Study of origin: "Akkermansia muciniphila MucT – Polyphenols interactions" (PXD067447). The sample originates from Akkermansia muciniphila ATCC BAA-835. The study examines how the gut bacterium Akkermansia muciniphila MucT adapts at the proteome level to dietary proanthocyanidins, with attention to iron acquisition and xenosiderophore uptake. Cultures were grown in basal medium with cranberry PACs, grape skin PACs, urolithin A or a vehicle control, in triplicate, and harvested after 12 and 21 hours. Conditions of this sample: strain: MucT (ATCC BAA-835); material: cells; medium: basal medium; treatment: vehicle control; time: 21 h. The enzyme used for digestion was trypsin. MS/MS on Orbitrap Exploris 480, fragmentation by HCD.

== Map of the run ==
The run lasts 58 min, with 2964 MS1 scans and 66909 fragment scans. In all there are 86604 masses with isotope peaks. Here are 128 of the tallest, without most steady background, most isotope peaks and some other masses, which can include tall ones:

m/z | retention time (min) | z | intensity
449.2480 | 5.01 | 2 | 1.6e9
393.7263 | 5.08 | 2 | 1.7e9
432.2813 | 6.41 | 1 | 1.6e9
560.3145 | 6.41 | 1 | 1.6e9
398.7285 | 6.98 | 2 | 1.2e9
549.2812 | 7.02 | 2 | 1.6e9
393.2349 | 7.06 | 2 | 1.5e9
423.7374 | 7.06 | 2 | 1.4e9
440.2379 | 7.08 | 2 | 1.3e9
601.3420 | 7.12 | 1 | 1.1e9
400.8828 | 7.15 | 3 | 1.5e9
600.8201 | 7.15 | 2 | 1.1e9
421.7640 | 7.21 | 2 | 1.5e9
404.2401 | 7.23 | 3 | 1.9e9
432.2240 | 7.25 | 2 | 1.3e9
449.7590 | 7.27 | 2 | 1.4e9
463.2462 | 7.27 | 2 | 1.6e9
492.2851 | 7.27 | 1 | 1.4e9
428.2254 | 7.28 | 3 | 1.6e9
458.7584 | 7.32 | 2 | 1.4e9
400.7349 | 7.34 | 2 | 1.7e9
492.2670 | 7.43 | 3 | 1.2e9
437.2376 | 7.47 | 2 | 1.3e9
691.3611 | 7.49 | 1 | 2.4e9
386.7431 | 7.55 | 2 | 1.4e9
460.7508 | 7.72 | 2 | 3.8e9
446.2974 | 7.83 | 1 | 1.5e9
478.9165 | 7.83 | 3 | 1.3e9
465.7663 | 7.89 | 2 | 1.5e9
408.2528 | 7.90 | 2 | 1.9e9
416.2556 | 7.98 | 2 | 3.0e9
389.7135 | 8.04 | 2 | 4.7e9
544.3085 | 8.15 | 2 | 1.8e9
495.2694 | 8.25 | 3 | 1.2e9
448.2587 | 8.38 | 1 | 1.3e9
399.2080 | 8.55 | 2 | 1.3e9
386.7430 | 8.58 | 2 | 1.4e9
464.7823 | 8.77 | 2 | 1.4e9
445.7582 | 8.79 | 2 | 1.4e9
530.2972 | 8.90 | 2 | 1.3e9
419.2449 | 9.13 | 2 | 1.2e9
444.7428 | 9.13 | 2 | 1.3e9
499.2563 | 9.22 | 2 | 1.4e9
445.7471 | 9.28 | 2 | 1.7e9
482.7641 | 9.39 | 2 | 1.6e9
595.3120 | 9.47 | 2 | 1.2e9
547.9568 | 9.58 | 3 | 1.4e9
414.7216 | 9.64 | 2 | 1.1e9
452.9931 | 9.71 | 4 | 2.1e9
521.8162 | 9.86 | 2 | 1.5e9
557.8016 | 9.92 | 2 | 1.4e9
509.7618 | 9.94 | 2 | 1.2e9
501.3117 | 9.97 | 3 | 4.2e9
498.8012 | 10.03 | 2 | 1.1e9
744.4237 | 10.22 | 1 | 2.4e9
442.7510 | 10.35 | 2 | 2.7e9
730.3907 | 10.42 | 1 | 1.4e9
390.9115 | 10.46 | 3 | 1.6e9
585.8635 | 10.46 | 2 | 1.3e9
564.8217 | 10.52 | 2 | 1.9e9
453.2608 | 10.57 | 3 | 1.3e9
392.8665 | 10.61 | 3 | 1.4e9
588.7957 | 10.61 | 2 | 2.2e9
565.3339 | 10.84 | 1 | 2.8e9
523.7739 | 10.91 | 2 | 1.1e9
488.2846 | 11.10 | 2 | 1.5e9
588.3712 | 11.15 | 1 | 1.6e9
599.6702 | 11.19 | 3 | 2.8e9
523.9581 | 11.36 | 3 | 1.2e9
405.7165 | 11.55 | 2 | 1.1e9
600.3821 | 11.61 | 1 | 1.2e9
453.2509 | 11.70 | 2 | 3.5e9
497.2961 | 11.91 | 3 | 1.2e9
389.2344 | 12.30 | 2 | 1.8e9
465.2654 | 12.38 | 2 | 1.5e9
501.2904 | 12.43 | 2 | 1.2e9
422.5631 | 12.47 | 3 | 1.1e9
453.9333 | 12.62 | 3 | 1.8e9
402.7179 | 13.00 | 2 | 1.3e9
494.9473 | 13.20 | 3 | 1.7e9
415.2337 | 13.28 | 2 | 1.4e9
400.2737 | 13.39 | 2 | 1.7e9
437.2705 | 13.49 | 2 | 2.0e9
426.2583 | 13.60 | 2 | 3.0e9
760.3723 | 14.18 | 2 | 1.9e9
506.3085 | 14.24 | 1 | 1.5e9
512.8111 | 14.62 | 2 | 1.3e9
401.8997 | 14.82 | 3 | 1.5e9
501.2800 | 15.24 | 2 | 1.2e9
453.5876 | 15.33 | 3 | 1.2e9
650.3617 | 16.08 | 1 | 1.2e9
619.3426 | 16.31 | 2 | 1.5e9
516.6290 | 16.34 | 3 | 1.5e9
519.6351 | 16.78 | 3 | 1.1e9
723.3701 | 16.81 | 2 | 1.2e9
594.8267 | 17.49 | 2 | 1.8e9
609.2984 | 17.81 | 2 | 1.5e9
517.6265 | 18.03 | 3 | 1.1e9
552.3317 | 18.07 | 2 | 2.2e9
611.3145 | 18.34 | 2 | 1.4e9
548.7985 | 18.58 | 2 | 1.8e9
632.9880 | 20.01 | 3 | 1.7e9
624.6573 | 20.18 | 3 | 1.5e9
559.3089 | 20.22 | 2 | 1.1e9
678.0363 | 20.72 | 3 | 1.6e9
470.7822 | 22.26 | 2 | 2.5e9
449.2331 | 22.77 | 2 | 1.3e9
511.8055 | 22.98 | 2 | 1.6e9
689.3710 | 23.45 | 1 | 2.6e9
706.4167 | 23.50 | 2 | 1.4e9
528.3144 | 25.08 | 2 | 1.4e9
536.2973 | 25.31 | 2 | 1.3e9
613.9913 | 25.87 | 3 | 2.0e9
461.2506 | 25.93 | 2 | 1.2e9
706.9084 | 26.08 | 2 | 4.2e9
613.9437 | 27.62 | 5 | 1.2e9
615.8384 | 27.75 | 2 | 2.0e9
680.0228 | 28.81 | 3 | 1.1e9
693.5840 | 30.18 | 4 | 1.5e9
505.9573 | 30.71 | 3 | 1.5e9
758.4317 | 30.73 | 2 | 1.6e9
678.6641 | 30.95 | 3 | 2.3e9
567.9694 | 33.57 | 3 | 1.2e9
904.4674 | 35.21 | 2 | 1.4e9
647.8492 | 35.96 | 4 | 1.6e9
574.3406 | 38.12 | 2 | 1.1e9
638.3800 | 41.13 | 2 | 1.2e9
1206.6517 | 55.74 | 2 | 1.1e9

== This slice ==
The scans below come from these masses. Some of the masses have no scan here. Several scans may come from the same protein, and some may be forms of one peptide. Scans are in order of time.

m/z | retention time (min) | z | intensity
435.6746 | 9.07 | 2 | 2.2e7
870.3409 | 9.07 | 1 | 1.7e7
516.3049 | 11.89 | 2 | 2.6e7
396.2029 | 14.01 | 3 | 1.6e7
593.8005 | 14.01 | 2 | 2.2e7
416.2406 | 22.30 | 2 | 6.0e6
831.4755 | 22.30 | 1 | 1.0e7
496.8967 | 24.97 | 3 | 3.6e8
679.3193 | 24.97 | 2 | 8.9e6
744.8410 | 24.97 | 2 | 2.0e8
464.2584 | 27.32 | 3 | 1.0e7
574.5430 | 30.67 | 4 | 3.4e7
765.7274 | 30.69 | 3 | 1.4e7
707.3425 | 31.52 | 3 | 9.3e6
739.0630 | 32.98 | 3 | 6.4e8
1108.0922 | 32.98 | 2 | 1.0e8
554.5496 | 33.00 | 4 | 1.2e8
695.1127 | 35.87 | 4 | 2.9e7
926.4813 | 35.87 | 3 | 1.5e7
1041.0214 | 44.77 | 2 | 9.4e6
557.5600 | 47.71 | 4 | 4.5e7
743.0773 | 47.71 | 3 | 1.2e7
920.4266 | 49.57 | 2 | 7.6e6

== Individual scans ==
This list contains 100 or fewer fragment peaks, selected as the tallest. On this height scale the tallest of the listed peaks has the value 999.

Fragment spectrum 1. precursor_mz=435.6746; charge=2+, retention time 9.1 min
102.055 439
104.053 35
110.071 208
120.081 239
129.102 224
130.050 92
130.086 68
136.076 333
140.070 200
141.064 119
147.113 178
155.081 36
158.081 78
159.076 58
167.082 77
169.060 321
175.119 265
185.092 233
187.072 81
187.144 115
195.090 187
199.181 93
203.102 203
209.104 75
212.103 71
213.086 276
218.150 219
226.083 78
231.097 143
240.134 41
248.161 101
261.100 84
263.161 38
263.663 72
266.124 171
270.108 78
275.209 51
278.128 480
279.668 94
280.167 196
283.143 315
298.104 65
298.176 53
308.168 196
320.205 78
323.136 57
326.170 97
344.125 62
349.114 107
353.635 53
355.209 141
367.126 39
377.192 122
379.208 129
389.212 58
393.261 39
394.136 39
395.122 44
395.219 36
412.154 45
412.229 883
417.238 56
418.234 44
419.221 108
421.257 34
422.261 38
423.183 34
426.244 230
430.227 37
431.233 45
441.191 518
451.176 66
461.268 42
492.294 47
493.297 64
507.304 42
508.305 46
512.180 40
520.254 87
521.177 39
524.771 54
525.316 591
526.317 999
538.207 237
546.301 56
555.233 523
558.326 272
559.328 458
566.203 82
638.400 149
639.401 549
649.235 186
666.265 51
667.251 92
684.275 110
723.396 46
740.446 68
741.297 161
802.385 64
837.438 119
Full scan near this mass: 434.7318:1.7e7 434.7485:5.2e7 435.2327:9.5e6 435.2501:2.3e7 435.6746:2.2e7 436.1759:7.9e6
Best candidate: EGENYCR (99%)
Protein: Tetratricopeptide TPR_2 repeat protein (Amuc_0544, B2UP12)
Fragment matches:
ion	m/z
y1	175.12
y2	278.13
y3	441.19
y4	555.23
y5	684.28
y6	741.30
b2	187.07
y2-17	261.10
y3-18	423.18
y4-17	538.21
y5-18	666.27
y5-17	667.25
b2-18	169.06
b3-18	298.10
a1	102.06
a2	159.08
immonium Y	136.08
Looks chimeric with: ETIIGHAK (2+, m/z 434.75): y1 147.11, y2 218.15, b2 231.10, y3 355.21, y4 412.23, y5 525.32, y6 638.40

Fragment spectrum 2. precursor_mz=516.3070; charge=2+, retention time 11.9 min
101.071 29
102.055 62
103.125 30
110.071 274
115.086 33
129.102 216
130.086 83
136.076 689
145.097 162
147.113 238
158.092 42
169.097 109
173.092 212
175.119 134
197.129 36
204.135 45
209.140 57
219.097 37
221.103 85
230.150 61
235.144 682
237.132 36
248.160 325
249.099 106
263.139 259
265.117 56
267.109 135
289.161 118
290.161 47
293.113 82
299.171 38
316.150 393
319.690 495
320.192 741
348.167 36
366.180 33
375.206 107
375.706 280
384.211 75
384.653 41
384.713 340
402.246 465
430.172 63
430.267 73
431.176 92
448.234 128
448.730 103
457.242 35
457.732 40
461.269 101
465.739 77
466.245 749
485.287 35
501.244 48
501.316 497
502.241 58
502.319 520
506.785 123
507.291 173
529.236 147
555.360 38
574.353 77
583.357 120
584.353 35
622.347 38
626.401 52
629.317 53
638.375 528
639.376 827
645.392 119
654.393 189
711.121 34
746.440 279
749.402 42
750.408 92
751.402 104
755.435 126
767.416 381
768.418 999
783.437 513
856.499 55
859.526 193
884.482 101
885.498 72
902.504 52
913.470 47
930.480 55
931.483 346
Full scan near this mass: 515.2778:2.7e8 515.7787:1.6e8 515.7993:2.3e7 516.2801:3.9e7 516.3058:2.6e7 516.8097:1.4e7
Best candidate: TALTAIKEGK (90%)
Protein: Tetratricopeptide TPR_2 repeat protein (Amuc_0544, B2UP12)
Fragment matches:
ion	m/z
y1	147.11
y2	204.14
y4	461.27
y5	574.35
y6	645.39
y7	746.44
y8	859.53
y8^2+	430.27
b2	173.09
b9	885.50
y1-18	129.10
y1-17	130.09
y3-17	316.15
a2	145.10
immonium E	102.06
Looks chimeric with: VYEHVLNR (2+, m/z 515.28): y1 175.12, b2 263.14, y2 289.16, y3 402.25, y4 501.32, b4 529.24, y5 638.38, y6 767.42, y7 930.48

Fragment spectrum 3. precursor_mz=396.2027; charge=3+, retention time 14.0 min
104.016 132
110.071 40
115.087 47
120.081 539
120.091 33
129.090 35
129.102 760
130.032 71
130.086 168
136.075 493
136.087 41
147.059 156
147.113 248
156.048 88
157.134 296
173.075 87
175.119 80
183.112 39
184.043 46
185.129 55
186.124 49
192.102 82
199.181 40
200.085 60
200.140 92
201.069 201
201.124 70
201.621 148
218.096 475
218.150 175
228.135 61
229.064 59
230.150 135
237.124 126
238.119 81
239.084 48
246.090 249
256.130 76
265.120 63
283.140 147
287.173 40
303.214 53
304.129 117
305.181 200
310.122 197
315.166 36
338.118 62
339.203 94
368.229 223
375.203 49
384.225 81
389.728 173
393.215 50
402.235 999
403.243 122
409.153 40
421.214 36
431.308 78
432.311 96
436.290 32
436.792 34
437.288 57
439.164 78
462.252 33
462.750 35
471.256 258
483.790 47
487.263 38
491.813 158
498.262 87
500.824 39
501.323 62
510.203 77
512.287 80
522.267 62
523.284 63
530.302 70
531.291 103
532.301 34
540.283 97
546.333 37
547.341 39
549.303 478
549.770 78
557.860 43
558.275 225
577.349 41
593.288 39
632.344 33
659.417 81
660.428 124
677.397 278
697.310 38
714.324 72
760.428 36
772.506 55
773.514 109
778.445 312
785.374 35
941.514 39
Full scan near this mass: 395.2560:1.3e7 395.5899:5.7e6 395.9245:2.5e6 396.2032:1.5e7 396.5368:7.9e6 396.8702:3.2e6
Best candidate: AC(pam)YTKFPSAK (90%)
Protein: Tetratricopeptide TPR_2 repeat protein (Amuc_0544, B2UP12)
Fragment matches:
ion	m/z
y1	147.11
y2	218.15
y3	305.18
y4	402.24
y4^2+	201.62
y5	549.30
y6	677.40
y6^2+	339.20
y7	778.45
y7^2+	389.73
y8	941.51
y8^2+	471.26
y9^2+	558.28
b2	246.09
b3	409.15
b4	510.20
y1-18	129.10
y1-17	130.09
y2-18	200.14
y2-17	201.12
y3-18	287.17
y4-18	384.23
y5-18	531.29
y7-18	760.43
y8-18^2+	462.25
y8-17^2+	462.75
y9-17^2+	549.77
a2	218.10
int. TK	230.15
int. YT-28	237.12
int. PSA-18	238.12
int. PSA	256.13
int. YT	265.12
int. C(pam)Y-28	310.12
int. C(pam)Y	338.12
int. YTK-18	375.20
int. YTK	393.22
int. C(pam)YT	439.16
int. YTKF	540.28
immonium F	120.08
immonium Y	136.08

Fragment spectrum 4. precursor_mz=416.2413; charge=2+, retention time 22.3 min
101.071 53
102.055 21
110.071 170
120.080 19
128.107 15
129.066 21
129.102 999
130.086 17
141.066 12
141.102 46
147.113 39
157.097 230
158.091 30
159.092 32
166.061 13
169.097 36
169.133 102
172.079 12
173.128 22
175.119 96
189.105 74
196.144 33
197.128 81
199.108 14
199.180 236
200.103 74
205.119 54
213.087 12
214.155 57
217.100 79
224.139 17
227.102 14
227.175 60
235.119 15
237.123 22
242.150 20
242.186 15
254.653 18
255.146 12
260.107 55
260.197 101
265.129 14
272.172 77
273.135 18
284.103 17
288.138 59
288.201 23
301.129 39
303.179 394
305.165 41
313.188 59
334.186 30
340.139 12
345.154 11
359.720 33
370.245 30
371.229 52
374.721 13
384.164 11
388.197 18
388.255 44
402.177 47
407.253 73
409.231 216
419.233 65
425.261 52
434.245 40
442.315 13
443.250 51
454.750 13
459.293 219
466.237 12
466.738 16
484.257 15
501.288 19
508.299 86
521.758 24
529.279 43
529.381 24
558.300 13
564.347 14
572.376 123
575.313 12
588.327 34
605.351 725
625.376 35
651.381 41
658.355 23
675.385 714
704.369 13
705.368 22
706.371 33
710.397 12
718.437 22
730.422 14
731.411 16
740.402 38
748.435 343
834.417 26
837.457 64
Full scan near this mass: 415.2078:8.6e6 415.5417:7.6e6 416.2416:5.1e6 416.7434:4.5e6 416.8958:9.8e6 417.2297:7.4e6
Best candidate: GVCLAQLK (99%)
Protein: Tetratricopeptide TPR_2 repeat protein (Amuc_0544, B2UP12)
Fragment matches:
ion	m/z
y1	147.11
y2	260.20
y3	388.26
y4	459.29
y5	572.38
y6	675.39
b2	157.10
b3	260.11
y1-17	130.09
y2-18	242.19
y3-18	370.25
y3-17	371.23
y6-17	658.36
a2	129.10
int. CLA	288.14
int. LAQ	313.19
immonium Q	101.07

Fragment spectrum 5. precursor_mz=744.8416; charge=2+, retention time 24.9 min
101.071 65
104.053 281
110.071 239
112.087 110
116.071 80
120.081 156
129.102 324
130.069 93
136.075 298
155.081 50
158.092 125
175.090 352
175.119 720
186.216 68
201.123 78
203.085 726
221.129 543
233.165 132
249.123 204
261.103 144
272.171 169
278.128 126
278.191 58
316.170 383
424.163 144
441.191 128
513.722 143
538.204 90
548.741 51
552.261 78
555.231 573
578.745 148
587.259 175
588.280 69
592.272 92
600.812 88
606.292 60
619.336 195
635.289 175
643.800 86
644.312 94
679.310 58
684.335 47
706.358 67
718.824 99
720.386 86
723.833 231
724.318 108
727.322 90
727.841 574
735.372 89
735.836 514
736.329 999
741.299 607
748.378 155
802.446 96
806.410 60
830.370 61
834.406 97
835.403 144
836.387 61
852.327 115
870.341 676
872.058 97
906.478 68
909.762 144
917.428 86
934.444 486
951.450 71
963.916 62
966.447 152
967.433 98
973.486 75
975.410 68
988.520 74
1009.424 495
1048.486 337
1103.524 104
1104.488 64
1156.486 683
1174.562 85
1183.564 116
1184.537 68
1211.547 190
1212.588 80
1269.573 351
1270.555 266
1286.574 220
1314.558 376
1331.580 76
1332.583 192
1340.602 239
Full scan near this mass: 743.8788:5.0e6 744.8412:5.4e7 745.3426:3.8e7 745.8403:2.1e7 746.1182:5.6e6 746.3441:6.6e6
Relative to scan 1, the neutral mass is about 618.33 Da heavier. Recurring here: scan 1's y1, y2, y3, y4 and y6.
Best candidate: MALFREGENYCR (99%)
Protein: Tetratricopeptide TPR_2 repeat protein (Amuc_0544, B2UP12)
Fragment matches:
ion	m/z
y1	175.12
y2	278.13
y3	441.19
y4	555.23
y6	741.30
y7	870.34
y8^2+	513.72
y9^2+	587.26
y10^2+	643.80
y11^2+	679.31
b2	203.09
b3	316.17
b5	619.34
b6	748.38
b8	934.44
b9	1048.49
b10	1211.55
b11	1314.56
y1-17	158.09
y2-17	261.10
y3-17	424.16
y4-17	538.20
y7-18	852.33
y8-17	1009.42
y9-17	1156.49
y9-17^2+	578.75
y10-17	1269.57
y10-17^2+	635.29
y11-17	1340.60
a2	175.09
a6	720.39
p-18^2+	735.84
p-17^2+	736.33
immonium M	104.05
immonium R-17	112.09
immonium F	120.08
immonium Y	136.08

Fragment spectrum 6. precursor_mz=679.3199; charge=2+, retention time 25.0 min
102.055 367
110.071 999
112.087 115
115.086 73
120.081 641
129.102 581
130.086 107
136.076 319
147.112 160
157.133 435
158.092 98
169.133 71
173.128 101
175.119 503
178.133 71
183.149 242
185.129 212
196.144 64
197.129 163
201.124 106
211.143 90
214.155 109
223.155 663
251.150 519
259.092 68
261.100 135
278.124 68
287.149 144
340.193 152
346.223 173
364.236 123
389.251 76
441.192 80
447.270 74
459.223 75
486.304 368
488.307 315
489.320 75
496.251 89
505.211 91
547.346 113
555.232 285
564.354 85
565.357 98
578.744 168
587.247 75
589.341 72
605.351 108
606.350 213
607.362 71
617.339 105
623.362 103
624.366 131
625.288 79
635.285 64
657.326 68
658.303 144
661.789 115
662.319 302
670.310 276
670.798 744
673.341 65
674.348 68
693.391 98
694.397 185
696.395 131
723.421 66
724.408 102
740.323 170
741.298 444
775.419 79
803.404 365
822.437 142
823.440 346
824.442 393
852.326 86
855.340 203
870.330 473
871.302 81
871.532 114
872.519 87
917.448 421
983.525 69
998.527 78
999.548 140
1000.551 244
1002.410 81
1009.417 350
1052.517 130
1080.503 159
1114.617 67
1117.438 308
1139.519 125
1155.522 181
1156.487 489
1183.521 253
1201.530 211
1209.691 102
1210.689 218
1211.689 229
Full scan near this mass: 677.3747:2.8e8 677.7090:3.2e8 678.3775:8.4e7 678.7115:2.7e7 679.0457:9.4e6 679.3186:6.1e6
Against scan 5, the neutral mass is about 131.04 Da lighter. The two peak together, so the shorter may have broken off the longer in the ion source. The peaks in common include that scan's y1, y2, y3, y4, y6 and y7. Moved by the same mass: scan 5's b3 to 185.13 (b2 here), b6 to 617.34 (b5 here), b8 to 803.40 (b7 here), b9 to 917.45 (b8 here), b10 to 1080.50 (b9 here).
Best candidate: ALFREGENYCR (99%)
Protein: Tetratricopeptide TPR_2 repeat protein (Amuc_0544, B2UP12)
Fragment matches:
ion	m/z
y1	175.12
y2	278.12
y3	441.19
y4	555.23
y6	741.30
y7	870.33
b2	185.13
b5	617.34
b7	803.40
b8	917.45
b8^2+	459.22
b9	1080.50
b10	1183.52
y1-17	158.09
y2-17	261.10
y7-18	852.33
y8-17	1009.42
y8-17^2+	505.21
y9-17	1156.49
y9-17^2+	578.74
y10-17^2+	635.29
b6-17	657.33
a2	157.13
a5	589.34
a9	1052.52
a10	1155.52
p-18^2+	670.31
p-17^2+	670.80
immonium E	102.06
immonium R-17	112.09
immonium F	120.08
immonium Y	136.08

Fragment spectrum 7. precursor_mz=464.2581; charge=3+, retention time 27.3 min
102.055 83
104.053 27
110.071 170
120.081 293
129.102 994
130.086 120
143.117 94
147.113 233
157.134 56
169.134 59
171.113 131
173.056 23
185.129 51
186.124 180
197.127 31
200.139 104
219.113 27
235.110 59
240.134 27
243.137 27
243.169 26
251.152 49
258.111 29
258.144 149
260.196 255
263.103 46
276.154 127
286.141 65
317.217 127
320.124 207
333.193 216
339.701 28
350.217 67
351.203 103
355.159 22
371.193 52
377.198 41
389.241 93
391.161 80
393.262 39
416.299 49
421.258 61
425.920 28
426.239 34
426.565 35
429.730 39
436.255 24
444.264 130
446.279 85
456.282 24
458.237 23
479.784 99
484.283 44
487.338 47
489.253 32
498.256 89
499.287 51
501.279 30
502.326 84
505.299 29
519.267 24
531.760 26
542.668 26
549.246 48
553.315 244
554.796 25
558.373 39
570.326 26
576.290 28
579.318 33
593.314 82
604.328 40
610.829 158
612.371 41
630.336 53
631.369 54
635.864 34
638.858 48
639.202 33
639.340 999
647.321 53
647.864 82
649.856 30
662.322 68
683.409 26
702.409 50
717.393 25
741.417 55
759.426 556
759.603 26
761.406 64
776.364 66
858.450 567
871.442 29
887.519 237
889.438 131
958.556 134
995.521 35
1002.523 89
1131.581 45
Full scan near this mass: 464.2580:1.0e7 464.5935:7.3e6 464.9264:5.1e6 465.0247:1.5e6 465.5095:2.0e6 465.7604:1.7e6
Best candidate: LGDFAKGAELLEK (99%)
Protein: Tetratricopeptide TPR_2 repeat protein (Amuc_0544, B2UP12)
Fragment matches:
ion	m/z
y1	147.11
y2	276.15
y3	389.24
y4	502.33
y5	631.37
y6	702.41
y7	759.43
y8	887.52
y8^2+	444.26
y9	958.56
y9^2+	479.78
y10^2+	553.32
y11^2+	610.83
y12^2+	639.34
y12^3+	426.57
b2	171.11
b3	286.14
b9	889.44
b10	1002.52
y1-18	129.10
y1-17	130.09
y7-18	741.42
y12-18^2+	630.34
a2	143.12
a3	258.14
int. GD	173.06
int. KG	186.12
int. AK	200.14
int. FA	219.11
int. DF-28	235.11
int. GAE	258.11
int. DF	263.10
int. GDF	320.12
int. GAEL	371.19
int. GDFA	391.16
immonium E	102.06
immonium F	120.08

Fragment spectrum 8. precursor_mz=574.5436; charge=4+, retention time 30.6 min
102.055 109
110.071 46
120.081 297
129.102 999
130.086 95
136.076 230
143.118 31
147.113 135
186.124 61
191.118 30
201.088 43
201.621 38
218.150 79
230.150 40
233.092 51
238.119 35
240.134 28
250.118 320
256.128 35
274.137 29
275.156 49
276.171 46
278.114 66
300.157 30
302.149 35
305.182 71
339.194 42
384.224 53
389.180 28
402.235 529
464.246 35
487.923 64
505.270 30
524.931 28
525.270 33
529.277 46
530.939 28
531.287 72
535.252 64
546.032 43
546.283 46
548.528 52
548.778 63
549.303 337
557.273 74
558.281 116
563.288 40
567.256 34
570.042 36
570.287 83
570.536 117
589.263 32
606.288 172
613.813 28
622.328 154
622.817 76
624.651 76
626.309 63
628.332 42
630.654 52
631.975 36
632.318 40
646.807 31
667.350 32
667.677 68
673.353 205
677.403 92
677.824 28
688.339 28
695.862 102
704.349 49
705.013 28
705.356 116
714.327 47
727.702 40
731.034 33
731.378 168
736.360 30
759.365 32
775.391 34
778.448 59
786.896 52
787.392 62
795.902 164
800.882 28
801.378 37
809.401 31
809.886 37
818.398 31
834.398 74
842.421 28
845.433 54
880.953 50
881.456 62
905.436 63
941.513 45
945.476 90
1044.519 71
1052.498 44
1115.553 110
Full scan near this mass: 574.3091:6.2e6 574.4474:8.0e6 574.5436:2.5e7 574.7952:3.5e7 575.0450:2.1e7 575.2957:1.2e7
Relative to scan 3, this peptide measures about 1108.56 Da heavier. The peaks in common include scan 3's y2, y3, y4, y4^2+, y5, y6, y7 and y8.
Best candidate: NYKEAVEAFKACYTKFPSAK (99%)
Protein: Tetratricopeptide TPR_2 repeat protein (Amuc_0544, B2UP12)
Fragment matches:
ion	m/z
y1	147.11
y2	218.15
y3	305.18
y4	402.24
y4^2+	201.62
y5	549.30
y5^2+	275.16
y6	677.40
y7	778.45
y8	941.51
y9	1044.52
y10	1115.55
y10^2+	558.28
y11^2+	622.33
y12^2+	695.86
y12^3+	464.25
y13^2+	731.38
y13^3+	487.92
y14^2+	795.90
y14^3+	530.94
y15^2+	845.43
y16^2+	880.95
y17^2+	945.48
y17^3+	630.65
y18^3+	673.35
y19^3+	727.70
y19^4+	546.03
b2	278.11
b4	535.25
b5	606.29
b6	705.36
b7	834.40
b8	905.44
b9	1052.50
b12^2+	677.82
b13^2+	759.37
b14^2+	809.89
b16^3+	631.98
y1-18	129.10
y1-17	130.09
y4-18	384.22
y5-18	531.29
y11-17^2+	613.81
y14-18^2+	786.90
y14-17^2+	787.39
b3-17	389.18
b5-17	589.26
b14-18^2+	800.88
b14-17^2+	801.38
a2	250.12
p-18^4+	570.04
p-17^4+	570.29
int. EA	201.09
int. TK	230.15
int. PSA-18	238.12
int. PSA	256.13
int. FK	276.17
int. EAV	300.16
immonium E	102.06
immonium F	120.08
immonium Y	136.08
y19^4+ isotope	546.28
p-17^4+ isotope	570.54
y16^2+ isotope	881.46

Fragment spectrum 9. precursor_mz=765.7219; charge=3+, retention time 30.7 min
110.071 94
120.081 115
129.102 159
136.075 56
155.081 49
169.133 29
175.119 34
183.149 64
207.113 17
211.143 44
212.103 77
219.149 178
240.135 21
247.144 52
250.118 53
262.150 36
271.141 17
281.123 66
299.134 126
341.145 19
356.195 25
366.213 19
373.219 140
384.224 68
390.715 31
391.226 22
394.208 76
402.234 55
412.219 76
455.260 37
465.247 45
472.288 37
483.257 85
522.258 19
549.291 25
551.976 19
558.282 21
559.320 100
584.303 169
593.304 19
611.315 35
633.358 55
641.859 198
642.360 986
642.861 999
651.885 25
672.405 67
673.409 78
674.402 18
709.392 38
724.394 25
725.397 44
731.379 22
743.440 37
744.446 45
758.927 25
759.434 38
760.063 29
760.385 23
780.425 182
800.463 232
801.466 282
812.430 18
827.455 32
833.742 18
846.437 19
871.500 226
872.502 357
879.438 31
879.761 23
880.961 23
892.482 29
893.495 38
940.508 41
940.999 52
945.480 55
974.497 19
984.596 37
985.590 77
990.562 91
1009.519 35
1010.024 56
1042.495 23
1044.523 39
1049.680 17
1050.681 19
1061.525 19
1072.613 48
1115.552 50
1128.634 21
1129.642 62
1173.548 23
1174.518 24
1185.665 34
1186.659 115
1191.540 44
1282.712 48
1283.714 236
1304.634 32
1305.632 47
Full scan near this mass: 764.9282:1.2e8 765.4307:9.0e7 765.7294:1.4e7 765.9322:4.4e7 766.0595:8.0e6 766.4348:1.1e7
Same neutral mass as scan 8, in a different charge state and at about the same time. Recurring here: scan 8's y4, y9, y10, y10^2+, y13^2+, y16^2+ and y17^2+.
Best candidate: NYKEAVEAFKACYTKFPSAK (90%)
Protein: Tetratricopeptide TPR_2 repeat protein (Amuc_0544, B2UP12)
Fragment matches:
ion	m/z
y4	402.23
y9	1044.52
y10	1115.55
y10^2+	558.28
y13^2+	731.38
y16^2+	880.96
y17^2+	945.48
y18^2+	1009.52
y1-18	129.10
y4-18	384.22
a2	250.12
immonium F	120.08
immonium Y	136.08
y18^2+ isotope	1010.02
Looks chimeric with: FVPGGSIAGAISVPTR (2+, m/z 764.93): y1 175.12, b2 247.14, y3 373.22, y4 472.29, y5 559.32, y6 672.41, y7 743.44, y8 800.46, y9 871.50, y12 1128.63, y13 1185.67, y14 1282.71

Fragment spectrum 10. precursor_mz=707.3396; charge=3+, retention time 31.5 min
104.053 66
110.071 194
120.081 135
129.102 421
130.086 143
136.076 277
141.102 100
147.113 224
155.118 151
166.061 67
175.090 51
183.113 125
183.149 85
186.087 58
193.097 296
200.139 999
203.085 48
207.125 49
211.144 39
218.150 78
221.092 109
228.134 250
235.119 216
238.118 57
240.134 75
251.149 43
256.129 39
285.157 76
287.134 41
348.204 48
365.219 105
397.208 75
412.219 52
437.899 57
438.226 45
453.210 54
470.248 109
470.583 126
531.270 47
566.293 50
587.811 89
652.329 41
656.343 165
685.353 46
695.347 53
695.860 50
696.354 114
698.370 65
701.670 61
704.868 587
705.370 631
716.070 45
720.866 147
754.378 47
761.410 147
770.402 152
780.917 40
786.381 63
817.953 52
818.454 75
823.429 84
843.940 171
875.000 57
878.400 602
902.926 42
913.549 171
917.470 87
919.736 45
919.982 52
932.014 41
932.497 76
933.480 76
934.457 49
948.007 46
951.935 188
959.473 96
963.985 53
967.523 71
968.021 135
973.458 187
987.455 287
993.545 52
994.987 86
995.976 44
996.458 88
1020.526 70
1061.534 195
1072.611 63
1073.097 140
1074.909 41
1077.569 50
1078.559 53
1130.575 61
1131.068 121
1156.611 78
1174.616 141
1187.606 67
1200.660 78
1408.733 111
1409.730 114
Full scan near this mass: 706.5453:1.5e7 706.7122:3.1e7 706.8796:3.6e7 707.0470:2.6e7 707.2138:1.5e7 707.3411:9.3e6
Relative to scan 5, the neutral mass is about 631.33 Da heavier. The peaks in common include scan 5's b2. Shifted by that mass, divided by the ion's charge: scan 5's y9^2+ to 902.93 (y15^2+ here), y10^2+ to 959.47 (y16^2+ here), y11^2+ to 994.99 (y17^2+ here).
Best candidate: MALFREGENYCRLGDFAK (90%)
Protein: Tetratricopeptide TPR_2 repeat protein (Amuc_0544, B2UP12)
Fragment matches:
ion	m/z
y1	147.11
y2	218.15
y3	365.22
y3^2+	183.11
y15^2+	902.93
y16^2+	959.47
y17^2+	994.99
b2	203.09
b15^2+	878.40
b16^2+	951.94
b17^2+	987.46
y1-18	129.10
y1-17	130.09
y2-18	200.14
a2	175.09
p-17^3+	701.67
immonium M	104.05
immonium F	120.08
immonium Y	136.08

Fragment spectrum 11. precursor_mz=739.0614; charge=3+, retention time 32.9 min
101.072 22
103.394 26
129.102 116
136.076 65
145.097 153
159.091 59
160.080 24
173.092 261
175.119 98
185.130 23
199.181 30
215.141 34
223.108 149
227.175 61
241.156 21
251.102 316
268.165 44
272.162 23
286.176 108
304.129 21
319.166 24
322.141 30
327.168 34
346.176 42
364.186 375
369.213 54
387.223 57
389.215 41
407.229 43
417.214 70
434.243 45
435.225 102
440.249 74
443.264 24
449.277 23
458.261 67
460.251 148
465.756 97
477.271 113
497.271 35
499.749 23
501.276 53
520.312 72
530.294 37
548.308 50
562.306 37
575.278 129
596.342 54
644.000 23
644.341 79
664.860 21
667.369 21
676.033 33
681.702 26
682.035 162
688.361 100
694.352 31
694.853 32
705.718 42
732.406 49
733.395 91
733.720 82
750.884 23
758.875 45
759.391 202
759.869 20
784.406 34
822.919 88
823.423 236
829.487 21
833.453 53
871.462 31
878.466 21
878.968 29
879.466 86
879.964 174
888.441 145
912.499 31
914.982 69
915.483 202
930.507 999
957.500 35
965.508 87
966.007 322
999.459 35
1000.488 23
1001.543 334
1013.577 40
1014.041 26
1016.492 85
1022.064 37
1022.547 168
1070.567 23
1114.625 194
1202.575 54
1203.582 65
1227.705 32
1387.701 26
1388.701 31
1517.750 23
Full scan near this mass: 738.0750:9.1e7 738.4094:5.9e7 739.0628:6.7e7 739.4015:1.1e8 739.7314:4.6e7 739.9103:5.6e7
Best candidate: TALTAIKEGKWQEALDAVDR (99%)
Protein: Tetratricopeptide TPR_2 repeat protein (Amuc_0544, B2UP12)
Fragment matches:
ion	m/z
y1	175.12
y3	389.22
y4	460.25
y5	575.28
y6	688.36
y7	759.39
y8	888.44
y9	1016.49
y10	1202.58
y12	1387.70
y12^2+	694.35
y13^2+	758.88
y14^2+	822.92
y15^2+	879.47
y16^2+	914.98
y17^2+	965.51
y18^3+	681.70
b2	173.09
b3	286.18
b4	387.22
b5	458.26
b16^2+	878.47
y9-17	999.46
y9-18^2+	499.75
b3-18	268.17
b4-18	369.21
b5-18	440.25
b9-18^2+	434.24
a2	145.10
p-17^3+	733.40
immonium Q	101.07
immonium W	159.09
y12^2+ isotope	694.85
b16^2+ isotope	878.97
y15^2+ isotope	879.96
y10 isotope	1203.58
y12 isotope	1388.70
Looks chimeric with: SYILAPTGLQVGMK (2+, m/z 739.40): b2 251.10, b3 364.19, b4 477.27, b5 548.31, y7 732.41, y8 833.45, y9 930.51, y10 1001.54, y11 1114.63, y12 1227.71

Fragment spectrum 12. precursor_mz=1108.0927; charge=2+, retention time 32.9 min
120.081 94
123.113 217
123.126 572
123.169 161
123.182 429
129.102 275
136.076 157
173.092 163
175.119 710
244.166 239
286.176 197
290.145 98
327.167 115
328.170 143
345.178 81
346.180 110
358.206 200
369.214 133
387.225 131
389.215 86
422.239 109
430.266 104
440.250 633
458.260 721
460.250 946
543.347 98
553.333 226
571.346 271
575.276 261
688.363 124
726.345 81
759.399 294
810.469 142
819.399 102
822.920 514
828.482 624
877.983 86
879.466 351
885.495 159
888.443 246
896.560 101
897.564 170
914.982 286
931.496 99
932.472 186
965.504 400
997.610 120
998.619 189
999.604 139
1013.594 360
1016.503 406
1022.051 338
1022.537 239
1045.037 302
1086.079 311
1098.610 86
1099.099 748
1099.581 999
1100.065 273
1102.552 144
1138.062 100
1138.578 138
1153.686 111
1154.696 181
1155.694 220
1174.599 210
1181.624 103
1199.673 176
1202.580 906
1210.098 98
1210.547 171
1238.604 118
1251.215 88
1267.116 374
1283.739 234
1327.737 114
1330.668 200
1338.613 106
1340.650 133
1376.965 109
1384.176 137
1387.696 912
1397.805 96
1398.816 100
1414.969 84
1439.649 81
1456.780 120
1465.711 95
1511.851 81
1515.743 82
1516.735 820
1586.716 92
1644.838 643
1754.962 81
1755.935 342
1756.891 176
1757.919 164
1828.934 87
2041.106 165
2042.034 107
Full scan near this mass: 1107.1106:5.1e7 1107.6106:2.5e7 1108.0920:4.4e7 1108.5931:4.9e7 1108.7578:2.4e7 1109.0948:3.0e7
Same neutral mass as scan 11, at another charge and at about the same time. Shared peaks include scan 11's y8, y9, y10, y12, y14^2+, y15^2+, y16^2+ and y17^2+.
Best candidate: TALTAIKEGKWQEALDAVDR (99%)
Protein: Tetratricopeptide TPR_2 repeat protein (Amuc_0544, B2UP12)
Fragment matches:
ion	m/z
y1	175.12
y2	290.15
y3	389.22
y4	460.25
y5	575.28
y6	688.36
y7	759.40
y8	888.44
y9	1016.50
y10	1202.58
y11	1330.67
y12	1387.70
y13	1516.74
y14	1644.84
y14^2+	822.92
y15	1757.92
y15^2+	879.47
y16	1828.93
y16^2+	914.98
y17^2+	965.50
y18^2+	1022.05
b2	173.09
b3	286.18
b4	387.23
b5	458.26
b6	571.35
b8	828.48
b9	885.50
b10	1013.59
b11	1199.67
b12	1327.74
b13	1456.78
b16	1755.94
b4-18	369.21
b5-18	440.25
b6-18	553.33
b8-18	810.47
a5	430.27
a6	543.35
p-17^2+	1099.58

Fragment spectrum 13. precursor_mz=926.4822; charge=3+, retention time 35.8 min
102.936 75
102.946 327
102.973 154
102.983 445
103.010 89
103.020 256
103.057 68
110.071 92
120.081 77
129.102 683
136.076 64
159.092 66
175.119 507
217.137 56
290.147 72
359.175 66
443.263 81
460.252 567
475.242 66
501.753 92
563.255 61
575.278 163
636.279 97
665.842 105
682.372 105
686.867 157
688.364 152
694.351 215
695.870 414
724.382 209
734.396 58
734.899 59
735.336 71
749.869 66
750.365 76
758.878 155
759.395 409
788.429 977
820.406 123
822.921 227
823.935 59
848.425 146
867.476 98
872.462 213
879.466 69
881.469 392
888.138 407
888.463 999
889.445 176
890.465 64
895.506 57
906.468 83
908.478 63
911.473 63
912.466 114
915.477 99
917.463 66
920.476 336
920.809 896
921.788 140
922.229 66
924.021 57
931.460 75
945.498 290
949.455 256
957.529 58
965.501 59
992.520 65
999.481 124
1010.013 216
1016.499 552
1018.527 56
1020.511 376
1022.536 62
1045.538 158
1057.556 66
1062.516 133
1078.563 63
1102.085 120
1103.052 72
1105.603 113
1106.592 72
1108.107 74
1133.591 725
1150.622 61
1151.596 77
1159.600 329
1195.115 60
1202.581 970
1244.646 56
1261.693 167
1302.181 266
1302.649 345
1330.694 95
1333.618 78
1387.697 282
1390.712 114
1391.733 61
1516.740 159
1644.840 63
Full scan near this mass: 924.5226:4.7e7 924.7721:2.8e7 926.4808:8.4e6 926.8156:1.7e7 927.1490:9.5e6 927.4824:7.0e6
Relative to scan 12, this peptide measures about 562.25 Da heavier. Recurring here: scan 12's y10, y11, y12, y13, y14, y14^2+, y15^2+ and y17^2+. Moved by the same mass: that scan's b2 to 735.34 (b6 here), b3 to 848.43 (b7 here), b5 to 1020.51 (b9 here), b6 to 1133.59 (b10 here).
Best candidate: DYQRTALTAIKEGKWQEALDAVDR (99%)
Protein: Tetratricopeptide TPR_2 repeat protein (Amuc_0544, B2UP12)
Fragment matches:
ion	m/z
y1	175.12
y2	290.15
y4	460.25
y5	575.28
y6	688.36
y7	759.40
y9	1016.50
y10	1202.58
y11	1330.69
y11^2+	665.84
y12	1387.70
y12^2+	694.35
y13	1516.74
y13^2+	758.88
y14	1644.84
y14^2+	822.92
y15^2+	879.47
y17^2+	965.50
y19^2+	1057.56
y23^3+	888.14
b4	563.26
b6	735.34
b7	848.43
b8^2+	475.24
b9	1020.51
b10	1133.59
b11	1261.69
b12^2+	695.87
b13^2+	724.38
b14^2+	788.43
b15^2+	881.47
b16^2+	945.50
b17^2+	1010.01
b18^2+	1045.54
b19^2+	1102.09
b20^2+	1159.60
b21^2+	1195.12
b22^2+	1244.65
y9-17	999.48
y13-18^2+	749.87
y13-17^2+	750.37
y16-17^2+	906.47
b6-18^2+	359.18
b8-18	931.46
b9-18^2+	501.75
b12-18^2+	686.87
b15-18^2+	872.46
a9	992.52
a10	1105.60
p-18^3+	920.48
p-17^3+	920.81
int. KEGK	443.26
immonium Y	136.08
immonium W	159.09

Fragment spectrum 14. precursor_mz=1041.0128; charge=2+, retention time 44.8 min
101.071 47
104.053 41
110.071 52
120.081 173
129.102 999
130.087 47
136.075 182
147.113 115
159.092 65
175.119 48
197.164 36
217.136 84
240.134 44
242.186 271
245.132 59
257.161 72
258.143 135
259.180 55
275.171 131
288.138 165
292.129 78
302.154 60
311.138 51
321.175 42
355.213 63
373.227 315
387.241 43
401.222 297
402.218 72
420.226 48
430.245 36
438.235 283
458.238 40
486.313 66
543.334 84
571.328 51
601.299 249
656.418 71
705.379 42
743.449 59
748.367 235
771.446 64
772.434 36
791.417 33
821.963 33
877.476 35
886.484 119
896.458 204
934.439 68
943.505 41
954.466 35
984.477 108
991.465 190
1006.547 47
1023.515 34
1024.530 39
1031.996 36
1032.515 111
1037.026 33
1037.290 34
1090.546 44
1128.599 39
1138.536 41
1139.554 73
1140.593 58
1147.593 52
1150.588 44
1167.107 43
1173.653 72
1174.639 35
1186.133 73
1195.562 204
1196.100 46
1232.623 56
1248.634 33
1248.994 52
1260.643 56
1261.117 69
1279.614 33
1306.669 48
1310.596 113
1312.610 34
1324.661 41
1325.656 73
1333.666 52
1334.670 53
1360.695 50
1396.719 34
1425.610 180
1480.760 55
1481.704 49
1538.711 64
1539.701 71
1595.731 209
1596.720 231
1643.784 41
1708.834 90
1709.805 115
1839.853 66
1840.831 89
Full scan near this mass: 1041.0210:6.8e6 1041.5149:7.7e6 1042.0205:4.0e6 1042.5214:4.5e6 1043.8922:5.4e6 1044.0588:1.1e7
Best candidate: IKMLGLDDGFGWFYYQK (99%)
Protein: Tetratricopeptide TPR_2 repeat protein (Amuc_0544, B2UP12)
Fragment matches:
ion	m/z
y1	147.11
y2	275.17
y3	438.24
y4	601.30
y5	748.37
y6	934.44
y7	991.47
y8	1138.54
y9	1195.56
y10	1310.60
y11	1425.61
y12	1538.71
y13	1595.73
y14	1708.83
y15	1839.85
y16^2+	984.48
b2	242.19
b3	373.23
b4	486.31
b5	543.33
b6	656.42
b7	771.45
b8	886.48
b9	943.51
b10	1090.55
b11	1147.59
b12	1333.67
b14	1643.78
y1-18	129.10
y1-17	130.09
y2-18	257.16
y2-17	258.14
y3-18	420.23
b3-18	355.21
a7	743.45
p-18^2+	1032.00
p-17^2+	1032.52
int. ML-28	217.14
int. ML	245.13
int. YQ	292.13
int. MLG	302.15
int. FY	311.14
immonium Q	101.07
immonium M	104.05
immonium F	120.08
immonium Y	136.08
immonium W	159.09
b12 isotope	1334.67

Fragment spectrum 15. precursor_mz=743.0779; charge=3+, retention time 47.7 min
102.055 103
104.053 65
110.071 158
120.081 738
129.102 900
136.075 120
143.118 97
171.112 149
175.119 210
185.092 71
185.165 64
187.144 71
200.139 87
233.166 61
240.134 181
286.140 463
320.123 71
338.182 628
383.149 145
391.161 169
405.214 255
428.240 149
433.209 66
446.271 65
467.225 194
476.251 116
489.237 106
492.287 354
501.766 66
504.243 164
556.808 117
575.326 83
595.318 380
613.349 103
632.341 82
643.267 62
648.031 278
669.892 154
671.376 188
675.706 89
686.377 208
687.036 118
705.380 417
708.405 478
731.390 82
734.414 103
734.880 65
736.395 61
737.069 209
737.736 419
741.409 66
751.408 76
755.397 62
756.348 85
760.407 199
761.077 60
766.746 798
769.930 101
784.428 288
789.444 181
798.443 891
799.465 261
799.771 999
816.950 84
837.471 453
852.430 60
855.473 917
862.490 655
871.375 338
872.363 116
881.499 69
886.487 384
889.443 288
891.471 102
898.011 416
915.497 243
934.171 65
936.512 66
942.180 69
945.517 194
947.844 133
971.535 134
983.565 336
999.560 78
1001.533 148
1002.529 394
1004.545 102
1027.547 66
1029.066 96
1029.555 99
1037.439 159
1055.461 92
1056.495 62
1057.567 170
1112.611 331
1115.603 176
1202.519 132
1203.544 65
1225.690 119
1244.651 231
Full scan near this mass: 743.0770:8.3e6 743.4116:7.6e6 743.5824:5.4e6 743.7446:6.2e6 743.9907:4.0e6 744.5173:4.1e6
Against scan 7, this peptide measures about 836.46 Da heavier. Shared peaks include scan 7's b2, b3, b9 and b10. Moved by the same mass, divided by the ion's charge: scan 7's y1 to 983.57 (y7 here), y2 to 1112.61 (y8 here), y3 to 1225.69 (y9 here), y8^2+ to 862.49 (y14^2+ here), y9^2+ to 898.01 (y15^2+ here).
Best candidate: LGDFAKGAELLEKFLKEYR (99%)
Protein: Tetratricopeptide TPR_2 repeat protein (Amuc_0544, B2UP12)
Fragment matches:
ion	m/z
y1	175.12
y2	338.18
y3	467.23
y4	595.32
y5	708.41
y6	855.47
y6^2+	428.24
y7	983.57
y7^2+	492.29
y8	1112.61
y8^2+	556.81
y9	1225.69
y9^2+	613.35
y10^2+	669.89
y11^2+	734.41
y12^2+	769.93
y13^2+	798.44
y14^2+	862.49
y15^2+	898.01
y16^2+	971.54
y16^3+	648.03
y17^2+	1029.07
y17^3+	686.38
y18^2+	1057.57
y18^3+	705.38
b2	171.11
b3	286.14
b4	433.21
b5	504.24
b6	632.34
b8	760.41
b9	889.44
b10	1002.53
b10^2+	501.77
b11	1115.60
b12	1244.65
b15^2+	816.95
b17^2+	945.52
y6-18	837.47
y13-18^2+	789.44
b14-18^2+	751.41
b17-18^2+	936.51
a2	143.12
a4	405.21
a5	476.25
p-18^3+	737.07
int. AK	200.14
int. GDF	320.12
int. GDFA	391.16
immonium E	102.06
immonium F	120.08
immonium Y	136.08

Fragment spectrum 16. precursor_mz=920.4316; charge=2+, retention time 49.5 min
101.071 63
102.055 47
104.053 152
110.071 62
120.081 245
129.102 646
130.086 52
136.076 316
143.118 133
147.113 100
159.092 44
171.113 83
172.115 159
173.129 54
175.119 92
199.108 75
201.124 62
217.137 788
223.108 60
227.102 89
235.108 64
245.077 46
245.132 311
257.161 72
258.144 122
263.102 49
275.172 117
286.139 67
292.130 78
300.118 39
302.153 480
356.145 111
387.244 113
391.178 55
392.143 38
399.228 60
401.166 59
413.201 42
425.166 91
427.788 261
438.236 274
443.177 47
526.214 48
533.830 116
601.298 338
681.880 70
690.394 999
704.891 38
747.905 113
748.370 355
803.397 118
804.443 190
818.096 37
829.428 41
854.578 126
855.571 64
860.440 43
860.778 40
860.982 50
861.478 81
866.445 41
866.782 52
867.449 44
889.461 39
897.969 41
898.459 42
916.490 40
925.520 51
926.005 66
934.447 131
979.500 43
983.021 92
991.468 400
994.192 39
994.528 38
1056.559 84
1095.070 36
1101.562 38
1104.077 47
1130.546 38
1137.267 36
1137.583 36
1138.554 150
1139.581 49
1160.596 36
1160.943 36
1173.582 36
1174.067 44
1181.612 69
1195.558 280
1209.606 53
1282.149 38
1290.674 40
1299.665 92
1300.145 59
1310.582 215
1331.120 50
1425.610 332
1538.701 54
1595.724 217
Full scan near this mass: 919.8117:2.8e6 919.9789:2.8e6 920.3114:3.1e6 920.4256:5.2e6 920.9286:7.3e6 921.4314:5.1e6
Compared with scan 14, this peptide measures about 241.16 Da lighter. Recurring here: that scan's y5, y6, y7, y9, y10, y11, y12 and y13.
Best candidate: MLGLDDGFGWFYYQK (90%)
Protein: Tetratricopeptide TPR_2 repeat protein (Amuc_0544, B2UP12)
Fragment matches:
ion	m/z
y1	147.11
y2	275.17
y3	438.24
y4	601.30
y5	748.37
y6	934.45
y7	991.47
y9	1195.56
y10	1310.58
y11	1425.61
y12	1538.70
y13	1595.72
b2	245.13
b3	302.15
y1-18	129.10
y1-17	130.09
y2-18	257.16
y2-17	258.14
a2	217.14
int. LG-28	143.12
int. LG	171.11
int. GLD	286.14
int. YQ	292.13
int. FGW	391.18
int. GLDD	401.17
immonium Q	101.07
immonium M	104.05
immonium F	120.08
immonium Y	136.08
immonium W	159.09

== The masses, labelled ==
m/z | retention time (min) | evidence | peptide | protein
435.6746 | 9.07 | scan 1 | EGENYCR | Tetratricopeptide TPR_2 repeat protein (B2UP12)
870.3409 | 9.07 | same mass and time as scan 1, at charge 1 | EGENYCR | Tetratricopeptide TPR_2 repeat protein (B2UP12)
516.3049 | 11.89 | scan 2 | TALTAIKEGK | Tetratricopeptide TPR_2 repeat protein (B2UP12)
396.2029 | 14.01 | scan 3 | AC(pam)YTKFPSAK | Tetratricopeptide TPR_2 repeat protein (B2UP12)
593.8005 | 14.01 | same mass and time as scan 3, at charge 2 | AC(pam)YTKFPSAK | Tetratricopeptide TPR_2 repeat protein (B2UP12)
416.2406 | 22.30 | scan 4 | GVCLAQLK | Tetratricopeptide TPR_2 repeat protein (B2UP12)
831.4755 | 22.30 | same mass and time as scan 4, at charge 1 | GVCLAQLK | Tetratricopeptide TPR_2 repeat protein (B2UP12)
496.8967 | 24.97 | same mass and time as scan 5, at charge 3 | MALFREGENYCR | Tetratricopeptide TPR_2 repeat protein (B2UP12)
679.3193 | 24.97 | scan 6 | ALFREGENYCR | Tetratricopeptide TPR_2 repeat protein (B2UP12)
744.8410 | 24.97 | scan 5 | MALFREGENYCR | Tetratricopeptide TPR_2 repeat protein (B2UP12)
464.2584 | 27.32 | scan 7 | LGDFAKGAELLEK | Tetratricopeptide TPR_2 repeat protein (B2UP12)
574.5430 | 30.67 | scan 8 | NYKEAVEAFKACYTKFPSAK | Tetratricopeptide TPR_2 repeat protein (B2UP12)
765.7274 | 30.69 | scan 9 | NYKEAVEAFKACYTKFPSAK | Tetratricopeptide TPR_2 repeat protein (B2UP12)
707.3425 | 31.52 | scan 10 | MALFREGENYCRLGDFAK | Tetratricopeptide TPR_2 repeat protein (B2UP12)
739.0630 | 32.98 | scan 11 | TALTAIKEGKWQEALDAVDR | Tetratricopeptide TPR_2 repeat protein (B2UP12)
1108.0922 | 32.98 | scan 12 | TALTAIKEGKWQEALDAVDR | Tetratricopeptide TPR_2 repeat protein (B2UP12)
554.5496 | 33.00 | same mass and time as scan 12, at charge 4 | TALTAIKEGKWQEALDAVDR | Tetratricopeptide TPR_2 repeat protein (B2UP12)
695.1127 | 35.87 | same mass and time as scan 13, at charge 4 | DYQRTALTAIKEGKWQEALDAVDR | Tetratricopeptide TPR_2 repeat protein (B2UP12)
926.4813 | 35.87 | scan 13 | DYQRTALTAIKEGKWQEALDAVDR | Tetratricopeptide TPR_2 repeat protein (B2UP12)
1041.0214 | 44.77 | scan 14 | IKMLGLDDGFGWFYYQK | Tetratricopeptide TPR_2 repeat protein (B2UP12)
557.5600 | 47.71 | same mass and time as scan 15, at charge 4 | LGDFAKGAELLEKFLKEYR | Tetratricopeptide TPR_2 repeat protein (B2UP12)
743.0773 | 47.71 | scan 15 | LGDFAKGAELLEKFLKEYR | Tetratricopeptide TPR_2 repeat protein (B2UP12)
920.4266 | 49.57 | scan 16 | MLGLDDGFGWFYYQK | Tetratricopeptide TPR_2 repeat protein (B2UP12)

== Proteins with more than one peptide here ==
- Scans 1, 2, 3, 4, 5, 6, 7, 8, 9, 10, 11, 12, 13, 14, 15 and 16: 14 peptides of Tetratricopeptide TPR_2 repeat protein (Amuc_0544, B2UP12). These scans cover residues 34-57, 66-110 and 116-146 of its 1077 residues.